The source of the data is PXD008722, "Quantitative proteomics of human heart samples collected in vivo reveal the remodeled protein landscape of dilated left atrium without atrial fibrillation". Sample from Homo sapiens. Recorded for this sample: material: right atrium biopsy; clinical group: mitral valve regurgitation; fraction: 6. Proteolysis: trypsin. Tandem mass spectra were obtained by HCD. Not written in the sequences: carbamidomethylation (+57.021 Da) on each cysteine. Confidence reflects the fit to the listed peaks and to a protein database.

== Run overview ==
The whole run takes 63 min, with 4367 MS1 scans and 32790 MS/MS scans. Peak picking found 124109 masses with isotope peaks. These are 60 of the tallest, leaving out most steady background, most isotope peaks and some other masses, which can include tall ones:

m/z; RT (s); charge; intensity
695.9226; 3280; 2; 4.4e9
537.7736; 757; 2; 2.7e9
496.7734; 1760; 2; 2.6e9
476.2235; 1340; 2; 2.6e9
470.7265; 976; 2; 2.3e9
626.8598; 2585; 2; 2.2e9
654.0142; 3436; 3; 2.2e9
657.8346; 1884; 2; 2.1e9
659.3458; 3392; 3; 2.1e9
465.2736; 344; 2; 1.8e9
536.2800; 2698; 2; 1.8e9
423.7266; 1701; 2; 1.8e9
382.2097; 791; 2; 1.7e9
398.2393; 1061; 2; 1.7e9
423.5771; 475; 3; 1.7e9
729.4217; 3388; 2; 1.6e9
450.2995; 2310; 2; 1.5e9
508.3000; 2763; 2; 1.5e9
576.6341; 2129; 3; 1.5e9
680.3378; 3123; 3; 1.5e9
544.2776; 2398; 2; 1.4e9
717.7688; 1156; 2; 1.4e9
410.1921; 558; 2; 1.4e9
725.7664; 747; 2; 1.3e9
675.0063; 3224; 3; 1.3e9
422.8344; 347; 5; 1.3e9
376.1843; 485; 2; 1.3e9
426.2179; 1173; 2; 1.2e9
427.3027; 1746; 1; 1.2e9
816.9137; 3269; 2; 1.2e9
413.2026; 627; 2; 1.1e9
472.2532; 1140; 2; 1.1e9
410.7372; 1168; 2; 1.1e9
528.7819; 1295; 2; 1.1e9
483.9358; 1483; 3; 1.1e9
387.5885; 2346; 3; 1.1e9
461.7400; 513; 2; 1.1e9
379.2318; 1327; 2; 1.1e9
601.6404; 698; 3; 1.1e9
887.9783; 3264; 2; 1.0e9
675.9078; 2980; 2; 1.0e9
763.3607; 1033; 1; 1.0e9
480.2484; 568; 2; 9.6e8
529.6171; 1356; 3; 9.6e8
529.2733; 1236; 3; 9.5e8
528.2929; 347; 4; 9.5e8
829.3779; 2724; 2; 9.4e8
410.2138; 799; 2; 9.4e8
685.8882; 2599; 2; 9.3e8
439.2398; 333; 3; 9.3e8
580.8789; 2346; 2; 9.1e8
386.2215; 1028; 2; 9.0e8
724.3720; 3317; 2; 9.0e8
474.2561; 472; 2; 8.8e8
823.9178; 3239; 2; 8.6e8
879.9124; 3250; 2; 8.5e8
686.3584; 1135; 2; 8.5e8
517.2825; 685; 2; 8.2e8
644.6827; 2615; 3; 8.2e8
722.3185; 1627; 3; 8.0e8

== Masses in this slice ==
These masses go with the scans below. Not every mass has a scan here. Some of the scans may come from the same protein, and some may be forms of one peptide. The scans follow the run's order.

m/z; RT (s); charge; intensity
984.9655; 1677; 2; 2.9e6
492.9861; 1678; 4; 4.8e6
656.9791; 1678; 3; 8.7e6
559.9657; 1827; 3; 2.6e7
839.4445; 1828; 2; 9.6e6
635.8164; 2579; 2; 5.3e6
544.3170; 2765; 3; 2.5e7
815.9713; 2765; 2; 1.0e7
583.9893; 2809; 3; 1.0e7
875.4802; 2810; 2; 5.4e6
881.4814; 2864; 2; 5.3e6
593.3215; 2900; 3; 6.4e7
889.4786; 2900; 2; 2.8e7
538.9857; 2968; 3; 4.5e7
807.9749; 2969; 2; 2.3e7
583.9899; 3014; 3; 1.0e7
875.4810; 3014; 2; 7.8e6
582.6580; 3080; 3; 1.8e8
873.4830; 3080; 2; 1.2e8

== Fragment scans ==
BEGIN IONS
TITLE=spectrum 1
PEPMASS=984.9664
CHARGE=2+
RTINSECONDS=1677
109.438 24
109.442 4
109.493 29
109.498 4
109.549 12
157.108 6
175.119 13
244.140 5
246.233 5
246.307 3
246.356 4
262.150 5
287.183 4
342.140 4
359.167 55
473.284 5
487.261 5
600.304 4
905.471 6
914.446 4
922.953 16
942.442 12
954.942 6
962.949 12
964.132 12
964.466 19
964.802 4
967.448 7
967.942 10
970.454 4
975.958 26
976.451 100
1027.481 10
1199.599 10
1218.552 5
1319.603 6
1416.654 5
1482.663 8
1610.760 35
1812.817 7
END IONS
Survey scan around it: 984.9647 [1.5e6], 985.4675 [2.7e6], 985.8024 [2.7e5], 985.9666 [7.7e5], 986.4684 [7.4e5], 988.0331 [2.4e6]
Sequence: RSDKYTFENFQYQSR
Estimated probability: 0.99
Next best: n/a
Source protein: Myozenin-2 (MYOZ2, Q9NPC6)
Labelled peaks:
175.119 → y1
262.150 → y2
942.442 → y7
1218.552 → y9
1319.603 → y10
1482.663 → y11
1610.760 → y12
1812.817 → y14
244.140 → b2
359.167 → b3
487.261 → b4
1027.481 → b8
1416.654 → b11
157.108 → y1-H2O
342.140 → b3-NH3
975.958 → prec-H2O²⁺
976.451 → prec-NH3²⁺

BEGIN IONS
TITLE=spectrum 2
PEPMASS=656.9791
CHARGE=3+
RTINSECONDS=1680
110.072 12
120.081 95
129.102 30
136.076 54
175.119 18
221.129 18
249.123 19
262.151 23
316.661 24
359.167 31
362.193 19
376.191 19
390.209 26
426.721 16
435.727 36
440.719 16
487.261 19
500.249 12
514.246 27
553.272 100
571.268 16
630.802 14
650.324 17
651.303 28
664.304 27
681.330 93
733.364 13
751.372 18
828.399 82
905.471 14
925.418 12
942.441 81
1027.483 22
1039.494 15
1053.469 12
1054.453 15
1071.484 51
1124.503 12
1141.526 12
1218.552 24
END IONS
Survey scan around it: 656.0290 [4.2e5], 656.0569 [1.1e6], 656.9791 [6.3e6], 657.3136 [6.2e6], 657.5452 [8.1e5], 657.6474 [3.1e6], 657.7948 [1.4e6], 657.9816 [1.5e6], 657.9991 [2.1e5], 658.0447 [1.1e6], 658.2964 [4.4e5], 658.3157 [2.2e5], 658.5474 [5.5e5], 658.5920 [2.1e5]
The same neutral mass as scan 1, in a different charge state and at about the same time. Shared peaks include that scan's b3, b4, b8, y1, y2, y7 and y9.
Sequence: RSDKYTFENFQYQSR
Estimated probability: 0.99
Next best: n/a
Source protein: Myozenin-2 (MYOZ2, Q9NPC6)
Labelled peaks:
175.119 → y1
262.151 → y2
390.209 → y3
553.272 → y4
681.330 → y5
828.399 → y6
942.441 → y7
1071.484 → y8
1218.552 → y9
359.167 → b3
487.261 → b4
650.324 → b5
751.372 → b6
376.191 → b6²⁺
1027.483 → b8
514.246 → b8²⁺
1141.526 → b9
571.268 → b9²⁺
664.304 → y5-NH3
925.418 → y7-NH3
1053.469 → y8-H2O
1054.453 → y8-NH3
316.661 → b5-H2O²⁺
733.364 → b6-H2O
440.719 → b7-H2O²⁺
1124.503 → b9-NH3
651.303 → prec-NH3³⁺
221.129 → TF-CO internal
249.123 → TF internal
120.081 → imm F
136.076 → imm Y

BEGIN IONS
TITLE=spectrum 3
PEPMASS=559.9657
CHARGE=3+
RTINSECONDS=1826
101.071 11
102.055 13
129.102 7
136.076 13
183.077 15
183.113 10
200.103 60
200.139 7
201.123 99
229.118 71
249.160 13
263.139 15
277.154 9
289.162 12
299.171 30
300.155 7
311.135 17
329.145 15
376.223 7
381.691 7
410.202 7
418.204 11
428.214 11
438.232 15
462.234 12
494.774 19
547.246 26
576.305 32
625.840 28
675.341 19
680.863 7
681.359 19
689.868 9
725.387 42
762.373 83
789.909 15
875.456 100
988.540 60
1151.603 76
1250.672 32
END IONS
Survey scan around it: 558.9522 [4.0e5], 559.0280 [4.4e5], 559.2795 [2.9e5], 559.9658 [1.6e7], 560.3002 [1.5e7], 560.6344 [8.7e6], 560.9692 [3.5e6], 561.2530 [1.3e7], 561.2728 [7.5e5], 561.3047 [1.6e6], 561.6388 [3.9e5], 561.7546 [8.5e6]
Sequence: VEAQVYILSKEEGGR
Estimated probability: 0.99
Next best: n/a
Source protein: Elongation factor Tu, mitochondrial (TUFM, P49411)
Labelled peaks:
289.162 → y3
418.204 → y4
547.246 → y5
675.341 → y6
762.373 → y7
381.691 → y7²⁺
875.456 → y8
438.232 → y8²⁺
988.540 → y9
494.774 → y9²⁺
1151.603 → y10
576.305 → y10²⁺
1250.672 → y11
625.840 → y11²⁺
689.868 → y12²⁺
725.387 → y13²⁺
789.909 → y14²⁺
229.118 → b2
300.155 → b3
428.214 → b4
680.863 → y12-H2O²⁺
681.359 → y12-NH3²⁺
410.202 → b4-H2O
201.123 → a2
200.103 → AQ internal
249.160 → YI-CO internal
263.139 → VY internal
277.154 → YI internal
299.171 → AQV internal
311.135 → EAQ-H2O internal
329.145 → EAQ internal
376.223 → VYI internal
462.234 → AQVY internal
101.071 → imm Q
102.055 → imm E
136.076 → imm Y

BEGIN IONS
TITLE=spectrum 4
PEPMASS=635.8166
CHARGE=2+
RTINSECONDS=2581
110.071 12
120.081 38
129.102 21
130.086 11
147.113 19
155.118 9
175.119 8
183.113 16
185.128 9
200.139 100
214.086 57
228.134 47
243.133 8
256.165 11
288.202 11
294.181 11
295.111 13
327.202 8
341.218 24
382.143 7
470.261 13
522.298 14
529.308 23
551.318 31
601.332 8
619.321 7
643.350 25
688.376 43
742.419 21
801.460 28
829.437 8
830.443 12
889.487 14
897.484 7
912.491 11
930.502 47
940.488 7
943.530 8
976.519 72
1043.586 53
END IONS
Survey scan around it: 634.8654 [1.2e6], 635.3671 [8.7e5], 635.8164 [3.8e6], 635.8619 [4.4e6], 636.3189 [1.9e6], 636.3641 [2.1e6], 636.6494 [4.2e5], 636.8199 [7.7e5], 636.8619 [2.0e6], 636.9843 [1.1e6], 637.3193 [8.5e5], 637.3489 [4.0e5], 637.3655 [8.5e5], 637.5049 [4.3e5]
Sequence: FM(+15.99)SFVNPLSGR
Estimated probability: 0.99
Next best: n/a
Source protein: Myozenin-2 (MYOZ2, Q9NPC6)
Labelled peaks:
175.119 → y1
529.308 → y5
643.350 → y6
742.419 → y7
889.487 → y8
976.519 → y9
295.111 → b2
382.143 → b3
120.081 → imm F
Further peaks fit a co-eluting peptide: NLLEIHGSLFK (2+), giving y1 147.113, b2 228.134, y2 294.181, b3 341.218, b4 470.261, y5 551.318, y6 688.376, y7 801.460, y8 930.502, y9 1043.586

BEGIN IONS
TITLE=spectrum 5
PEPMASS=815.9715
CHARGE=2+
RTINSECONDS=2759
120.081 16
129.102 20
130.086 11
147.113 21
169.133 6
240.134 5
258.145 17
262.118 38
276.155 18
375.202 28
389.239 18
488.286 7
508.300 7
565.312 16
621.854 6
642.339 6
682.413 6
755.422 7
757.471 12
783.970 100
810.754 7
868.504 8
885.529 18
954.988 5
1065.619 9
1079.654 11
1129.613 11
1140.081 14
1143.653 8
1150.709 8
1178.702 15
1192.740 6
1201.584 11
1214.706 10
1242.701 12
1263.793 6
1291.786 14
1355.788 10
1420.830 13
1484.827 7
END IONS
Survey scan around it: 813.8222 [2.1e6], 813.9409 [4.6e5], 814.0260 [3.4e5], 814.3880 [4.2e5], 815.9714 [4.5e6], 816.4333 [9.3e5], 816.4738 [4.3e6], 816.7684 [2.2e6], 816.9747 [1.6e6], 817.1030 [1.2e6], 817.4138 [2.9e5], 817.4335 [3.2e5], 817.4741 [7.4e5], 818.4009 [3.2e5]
Sequence: FNLILRQPM(+15.99)ILEK
Estimated probability: 0.99
Next best: n/a
Source protein: Elongation factor Tu, mitochondrial (TUFM, P49411)
Labelled peaks:
147.113 → y1
276.155 → y2
389.239 → y3
1143.653 → y9
262.118 → b2
375.202 → b3
488.286 → b4
757.471 → b6
885.529 → b7
1129.613 → b9
565.312 → b9²⁺
1242.701 → b10
621.854 → b10²⁺
1355.788 → b11
1484.827 → b12
129.102 → y1-H2O
130.086 → y1-NH3
258.145 → y2-H2O
682.413 → y6-CH4SO
1079.654 → y9-CH4SO
1192.740 → y10-CH4SO
868.504 → b7-NH3
1065.619 → b9-CH4SO
1178.702 → b10-CH4SO
1291.786 → b11-CH4SO
1420.830 → b12-CH4SO
1214.706 → a10
783.970 → prec-CH4SO²⁺
120.081 → imm F

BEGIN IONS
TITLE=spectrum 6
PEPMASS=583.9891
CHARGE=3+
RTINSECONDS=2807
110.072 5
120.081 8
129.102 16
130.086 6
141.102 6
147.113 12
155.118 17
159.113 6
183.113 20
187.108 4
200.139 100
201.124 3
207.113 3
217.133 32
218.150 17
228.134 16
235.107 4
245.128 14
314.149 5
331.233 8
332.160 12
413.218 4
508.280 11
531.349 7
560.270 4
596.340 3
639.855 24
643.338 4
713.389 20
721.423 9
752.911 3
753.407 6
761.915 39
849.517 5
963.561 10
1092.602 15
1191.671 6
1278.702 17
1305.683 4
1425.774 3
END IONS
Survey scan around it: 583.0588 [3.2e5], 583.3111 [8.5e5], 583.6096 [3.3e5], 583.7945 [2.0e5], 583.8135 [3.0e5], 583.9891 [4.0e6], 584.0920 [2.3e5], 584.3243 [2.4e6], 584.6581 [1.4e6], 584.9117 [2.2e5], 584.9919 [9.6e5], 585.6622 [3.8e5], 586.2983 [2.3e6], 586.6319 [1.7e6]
Sequence: NLPFSVENKW(+3.99)SLLAK
Estimated probability: 0.90
Next best: n/a
Source protein: Cytochrome c oxidase subunit 7C, mitochondrial (COX7C, P15954)
Labelled peaks:
147.113 → y1
218.150 → y2
331.233 → y3
531.349 → y5
721.423 → y6
849.517 → y7
963.561 → y8
1092.602 → y9
1191.671 → y10
596.340 → y10²⁺
1278.702 → y11
639.855 → y11²⁺
1425.774 → y12
713.389 → y12²⁺
761.915 → y13²⁺
508.280 → y13³⁺
228.134 → b2
129.102 → y1-H2O
130.086 → y1-NH3
201.124 → y2-NH3
752.911 → y13-H2O²⁺
753.407 → y13-NH3²⁺
200.139 → a2
159.113 → SV-CO internal
187.108 → SV internal
207.113 → FS-CO internal
217.133 → PF-CO internal
235.107 → FS internal
245.128 → PF internal
314.149 → PFS-H2O internal
332.160 → PFS internal
560.270 → PFSVE internal
120.081 → imm F

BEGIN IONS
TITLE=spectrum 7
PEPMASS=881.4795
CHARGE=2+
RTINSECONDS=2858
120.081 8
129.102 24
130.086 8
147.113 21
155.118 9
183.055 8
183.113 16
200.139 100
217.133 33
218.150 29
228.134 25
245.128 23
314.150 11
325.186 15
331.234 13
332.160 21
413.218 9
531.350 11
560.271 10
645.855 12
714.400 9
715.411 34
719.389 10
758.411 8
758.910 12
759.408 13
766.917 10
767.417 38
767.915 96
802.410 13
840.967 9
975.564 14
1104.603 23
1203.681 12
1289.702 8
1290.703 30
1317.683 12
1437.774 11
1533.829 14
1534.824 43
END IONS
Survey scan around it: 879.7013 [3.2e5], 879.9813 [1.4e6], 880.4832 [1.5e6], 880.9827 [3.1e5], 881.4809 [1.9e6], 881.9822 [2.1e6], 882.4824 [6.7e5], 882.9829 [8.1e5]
Relative to scan 6, the neutral mass is about 12.00 Da heavier. The peaks in common include that scan's b2, y1, y2, y3 and y5. Moved by the same mass, divided by the ion's charge: that scan's y8 to 975.564, y9 to 1104.603, y10 to 1203.681, y11 to 1290.703, y11²⁺ to 645.855.
Sequence: NLPFSVENKW(+15.99)SLLAK
Estimated probability: 0.75
Next best: n/a
Source protein: Cytochrome c oxidase subunit 7C, mitochondrial (COX7C, P15954), if the peptide is right
Labelled peaks:
147.113 → y1
218.150 → y2
331.234 → y3
531.350 → y5
975.564 → y8
1104.603 → y9
1203.681 → y10
1290.703 → y11
645.855 → y11²⁺
1437.774 → y12
719.389 → y12²⁺
1534.824 → y13
767.915 → y13²⁺
228.134 → b2
325.186 → b3
129.102 → y1-H2O
130.086 → y1-NH3
715.411 → y6-H2O
758.910 → y13-H2O²⁺
759.408 → y13-NH3²⁺
200.139 → a2
217.133 → PF-CO internal
245.128 → PF internal
314.150 → PFS-H2O internal
332.160 → PFS internal
560.271 → PFSVE internal
120.081 → imm F

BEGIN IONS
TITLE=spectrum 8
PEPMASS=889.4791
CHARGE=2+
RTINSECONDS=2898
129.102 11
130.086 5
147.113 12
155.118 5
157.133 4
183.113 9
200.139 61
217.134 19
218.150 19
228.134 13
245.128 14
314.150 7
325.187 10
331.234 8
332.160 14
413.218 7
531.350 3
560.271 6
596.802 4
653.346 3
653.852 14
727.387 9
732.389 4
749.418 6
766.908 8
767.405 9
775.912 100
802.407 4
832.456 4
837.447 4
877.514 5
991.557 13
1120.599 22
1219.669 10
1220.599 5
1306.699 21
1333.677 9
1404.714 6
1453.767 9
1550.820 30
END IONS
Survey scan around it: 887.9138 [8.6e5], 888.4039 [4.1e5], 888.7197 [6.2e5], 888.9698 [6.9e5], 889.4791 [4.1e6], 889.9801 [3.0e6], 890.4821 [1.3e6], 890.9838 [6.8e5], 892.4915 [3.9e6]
Relative to scan 6, this peptide measures about 28.00 Da heavier. The peaks in common include that scan's b2, y1, y2, y3 and y5. Shifted by that mass: that scan's y6 to 749.418, y7 to 877.514, y8 to 991.557, y9 to 1120.599, y10 to 1219.669.
Sequence: NLPFSVENKW(+31.99)SLLAK
Estimated probability: 0.90
Next best: n/a
Source protein: Cytochrome c oxidase subunit 7C, mitochondrial (COX7C, P15954)
Labelled peaks:
147.113 → y1
218.150 → y2
331.234 → y3
531.350 → y5
749.418 → y6
877.514 → y7
991.557 → y8
1120.599 → y9
1219.669 → y10
1306.699 → y11
653.852 → y11²⁺
1453.767 → y12
727.387 → y12²⁺
1550.820 → y13
775.912 → y13²⁺
832.456 → y14²⁺
228.134 → b2
325.187 → b3
129.102 → y1-H2O
130.086 → y1-NH3
732.389 → y6-NH3
766.908 → y13-H2O²⁺
767.405 → y13-NH3²⁺
200.139 → a2
217.134 → PF-CO internal
245.128 → PF internal
314.150 → PFS-H2O internal
332.160 → PFS internal
560.271 → PFSVE internal

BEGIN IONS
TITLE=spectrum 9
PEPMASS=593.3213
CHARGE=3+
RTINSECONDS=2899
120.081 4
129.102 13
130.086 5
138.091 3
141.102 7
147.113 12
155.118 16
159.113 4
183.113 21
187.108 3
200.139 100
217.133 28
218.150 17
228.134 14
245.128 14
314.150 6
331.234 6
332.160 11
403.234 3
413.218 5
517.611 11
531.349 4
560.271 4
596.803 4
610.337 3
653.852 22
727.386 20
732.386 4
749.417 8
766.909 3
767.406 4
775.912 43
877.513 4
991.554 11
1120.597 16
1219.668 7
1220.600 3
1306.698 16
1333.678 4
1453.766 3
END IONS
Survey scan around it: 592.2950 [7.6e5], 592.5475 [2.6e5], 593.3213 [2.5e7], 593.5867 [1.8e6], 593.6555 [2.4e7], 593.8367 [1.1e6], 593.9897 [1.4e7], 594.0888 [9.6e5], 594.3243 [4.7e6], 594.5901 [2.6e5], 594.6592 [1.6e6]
Same neutral mass as scan 8, at another charge and at about the same time. Recurring here: that scan's y8, y9, y10, y11, y11²⁺, y12, y12²⁺ and y13²⁺.
Sequence: NLPFSVENKW(+31.99)SLLAK
Estimated probability: 0.90
Next best: n/a
Source protein: Cytochrome c oxidase subunit 7C, mitochondrial (COX7C, P15954)
Labelled peaks:
147.113 → y1
218.150 → y2
331.234 → y3
531.349 → y5
749.417 → y6
877.513 → y7
991.554 → y8
1120.597 → y9
1219.668 → y10
610.337 → y10²⁺
1306.698 → y11
653.852 → y11²⁺
1453.766 → y12
727.386 → y12²⁺
775.912 → y13²⁺
517.611 → y13³⁺
228.134 → b2
129.102 → y1-H2O
130.086 → y1-NH3
732.386 → y6-NH3
766.909 → y13-H2O²⁺
767.406 → y13-NH3²⁺
200.139 → a2
159.113 → SV-CO internal
187.108 → SV internal
217.133 → PF-CO internal
245.128 → PF internal
314.150 → PFS-H2O internal
332.160 → PFS internal
560.271 → PFSVE internal
120.081 → imm F

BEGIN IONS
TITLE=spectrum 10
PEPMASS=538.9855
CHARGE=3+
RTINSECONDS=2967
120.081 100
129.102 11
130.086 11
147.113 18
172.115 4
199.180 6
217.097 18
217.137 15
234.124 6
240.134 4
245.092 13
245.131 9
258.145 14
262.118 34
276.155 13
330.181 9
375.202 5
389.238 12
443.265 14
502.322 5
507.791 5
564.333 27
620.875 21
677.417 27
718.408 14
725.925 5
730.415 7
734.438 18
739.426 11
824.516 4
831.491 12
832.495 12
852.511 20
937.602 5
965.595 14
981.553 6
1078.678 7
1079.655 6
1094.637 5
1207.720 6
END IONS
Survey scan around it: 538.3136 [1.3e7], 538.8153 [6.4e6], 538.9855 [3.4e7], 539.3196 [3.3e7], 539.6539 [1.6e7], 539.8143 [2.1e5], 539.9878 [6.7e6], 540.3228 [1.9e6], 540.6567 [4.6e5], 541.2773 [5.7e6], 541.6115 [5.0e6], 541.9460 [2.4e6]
Relative to scan 5, this peptide measures about 15.99 Da lighter. Recurring here: that scan's b2, b3, y1, y2 and y3.
Sequence: FNLILRQPMILEK
Estimated probability: 0.99
Next best: n/a
Source protein: Elongation factor Tu, mitochondrial (TUFM, P49411)
Labelled peaks:
147.113 → y1
276.155 → y2
389.238 → y3
502.322 → y4
730.415 → y6
507.791 → y8²⁺
564.333 → y9²⁺
620.875 → y10²⁺
677.417 → y11²⁺
734.438 → y12²⁺
262.118 → b2
375.202 → b3
443.265 → b7²⁺
129.102 → y1-H2O
130.086 → y1-NH3
258.145 → y2-H2O
245.092 → b2-NH3
234.124 → a2
217.137 → MI-CO internal
245.131 → MI internal
120.081 → imm F

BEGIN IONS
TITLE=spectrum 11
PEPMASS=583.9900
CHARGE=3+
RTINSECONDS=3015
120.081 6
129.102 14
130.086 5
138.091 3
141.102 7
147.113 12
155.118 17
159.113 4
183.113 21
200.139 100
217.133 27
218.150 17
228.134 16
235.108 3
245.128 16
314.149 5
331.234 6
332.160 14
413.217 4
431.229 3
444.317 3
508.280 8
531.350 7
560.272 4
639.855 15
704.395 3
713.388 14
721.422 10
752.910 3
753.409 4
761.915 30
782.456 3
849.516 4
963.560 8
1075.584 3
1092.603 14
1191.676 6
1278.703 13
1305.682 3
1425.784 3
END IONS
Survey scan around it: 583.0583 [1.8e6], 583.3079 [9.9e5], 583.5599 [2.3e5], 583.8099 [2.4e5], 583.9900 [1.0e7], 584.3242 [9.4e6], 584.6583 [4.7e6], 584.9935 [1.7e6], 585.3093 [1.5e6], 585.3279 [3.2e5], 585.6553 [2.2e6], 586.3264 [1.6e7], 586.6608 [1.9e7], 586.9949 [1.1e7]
Same precursor as scan 6, but 3 min later. The peaks in common include scan 6's y9, y10, y11, y11²⁺, y12, y12²⁺, y13²⁺ and y13³⁺.
Sequence: NLPFSVENKW(+3.99)SLLAK
Estimated probability: 0.90
Next best: n/a
Source protein: Cytochrome c oxidase subunit 7C, mitochondrial (COX7C, P15954)
Labelled peaks:
147.113 → y1
218.150 → y2
331.234 → y3
444.317 → y4
531.350 → y5
721.422 → y6
849.516 → y7
963.560 → y8
1092.603 → y9
1191.676 → y10
1278.703 → y11
639.855 → y11²⁺
1425.784 → y12
713.388 → y12²⁺
761.915 → y13²⁺
508.280 → y13³⁺
228.134 → b2
129.102 → y1-H2O
130.086 → y1-NH3
704.395 → y6-NH3
1075.584 → y9-NH3
752.910 → y13-H2O²⁺
753.409 → y13-NH3²⁺
200.139 → a2
217.133 → PF-CO internal
235.108 → FS internal
245.128 → PF internal
314.149 → PFS-H2O internal
332.160 → PFS internal
431.229 → PFSV internal
560.272 → PFSVE internal
120.081 → imm F

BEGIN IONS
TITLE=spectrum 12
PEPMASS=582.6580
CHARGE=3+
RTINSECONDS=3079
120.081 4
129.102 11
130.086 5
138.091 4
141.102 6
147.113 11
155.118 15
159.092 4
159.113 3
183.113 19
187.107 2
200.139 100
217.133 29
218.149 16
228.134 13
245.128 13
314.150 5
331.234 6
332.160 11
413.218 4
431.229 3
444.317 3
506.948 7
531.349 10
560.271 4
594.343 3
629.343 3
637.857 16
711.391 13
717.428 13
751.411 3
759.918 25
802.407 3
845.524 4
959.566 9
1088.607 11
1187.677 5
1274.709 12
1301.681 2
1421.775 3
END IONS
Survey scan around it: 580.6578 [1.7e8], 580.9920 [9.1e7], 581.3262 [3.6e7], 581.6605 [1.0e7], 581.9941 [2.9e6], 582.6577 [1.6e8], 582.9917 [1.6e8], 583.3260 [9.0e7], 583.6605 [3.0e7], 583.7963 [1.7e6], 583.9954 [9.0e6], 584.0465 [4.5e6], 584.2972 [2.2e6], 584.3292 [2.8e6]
Against scan 6, this peptide measures about 3.99 Da lighter. The peaks in common include that scan's b2, y1, y2, y3 and y5. Shifted by that mass: scan 6's y6 to 717.428, y7 to 845.524, y8 to 959.566, y9 to 1088.607, y10 to 1187.677.
Sequence: NLPFSVENKWSLLAK
Estimated probability: 0.99
Next best: n/a
Source protein: Cytochrome c oxidase subunit 7C, mitochondrial (COX7C, P15954)
Labelled peaks:
147.113 → y1
218.149 → y2
331.234 → y3
444.317 → y4
531.349 → y5
717.428 → y6
845.524 → y7
959.566 → y8
1088.607 → y9
1187.677 → y10
594.343 → y10²⁺
1274.709 → y11
637.857 → y11²⁺
1421.775 → y12
711.391 → y12²⁺
759.918 → y13²⁺
506.948 → y13³⁺
228.134 → b2
129.102 → y1-H2O
130.086 → y1-NH3
629.343 → y11-NH3²⁺
751.411 → y13-NH3²⁺
200.139 → a2
159.113 → SV-CO internal
187.107 → SV internal
217.133 → PF-CO internal
245.128 → PF internal
314.150 → PFS-H2O internal
332.160 → PFS internal
431.229 → PFSV internal
560.271 → PFSVE internal
120.081 → imm F
159.092 → imm W

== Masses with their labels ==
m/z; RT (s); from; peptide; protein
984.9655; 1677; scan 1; RSDKYTFENFQYQSR; MYOZ2
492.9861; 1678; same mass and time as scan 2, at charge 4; RSDKYTFENFQYQSR; MYOZ2
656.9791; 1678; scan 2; RSDKYTFENFQYQSR; MYOZ2
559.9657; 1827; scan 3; VEAQVYILSKEEGGR; TUFM
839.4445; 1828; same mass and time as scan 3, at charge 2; VEAQVYILSKEEGGR; TUFM
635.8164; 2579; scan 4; FM(+15.99)SFVNPLSGR; MYOZ2
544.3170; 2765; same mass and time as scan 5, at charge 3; FNLILRQPM(+15.99)ILEK; TUFM
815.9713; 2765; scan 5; FNLILRQPM(+15.99)ILEK; TUFM
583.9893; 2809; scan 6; NLPFSVENKW(+3.99)SLLAK; COX7C
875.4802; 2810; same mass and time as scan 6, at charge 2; NLPFSVENKW(+3.99)SLLAK; COX7C
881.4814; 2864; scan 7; NLPFSVENKW(+15.99)SLLAK (uncertain); COX7C, if the peptide is right
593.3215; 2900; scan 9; NLPFSVENKW(+31.99)SLLAK; COX7C
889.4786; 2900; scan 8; NLPFSVENKW(+31.99)SLLAK; COX7C
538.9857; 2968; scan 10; FNLILRQPMILEK; TUFM
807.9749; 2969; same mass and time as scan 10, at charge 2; FNLILRQPMILEK; TUFM
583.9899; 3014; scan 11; NLPFSVENKW(+3.99)SLLAK; COX7C
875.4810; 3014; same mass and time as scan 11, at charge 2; NLPFSVENKW(+3.99)SLLAK; COX7C
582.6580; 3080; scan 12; NLPFSVENKWSLLAK; COX7C
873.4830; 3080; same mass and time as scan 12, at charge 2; NLPFSVENKWSLLAK; COX7C

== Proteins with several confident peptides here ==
- Scans 1, 2 and 4: 2 peptides of Myozenin-2 (MYOZ2, Q9NPC6). These scans cover residues 64-78 and 219-229 of its 264 residues.
- Scans 3, 5 and 10: 2 peptides of Elongation factor Tu, mitochondrial (TUFM, P49411). These scans cover residues 355-369 and 409-421 of its 455 residues.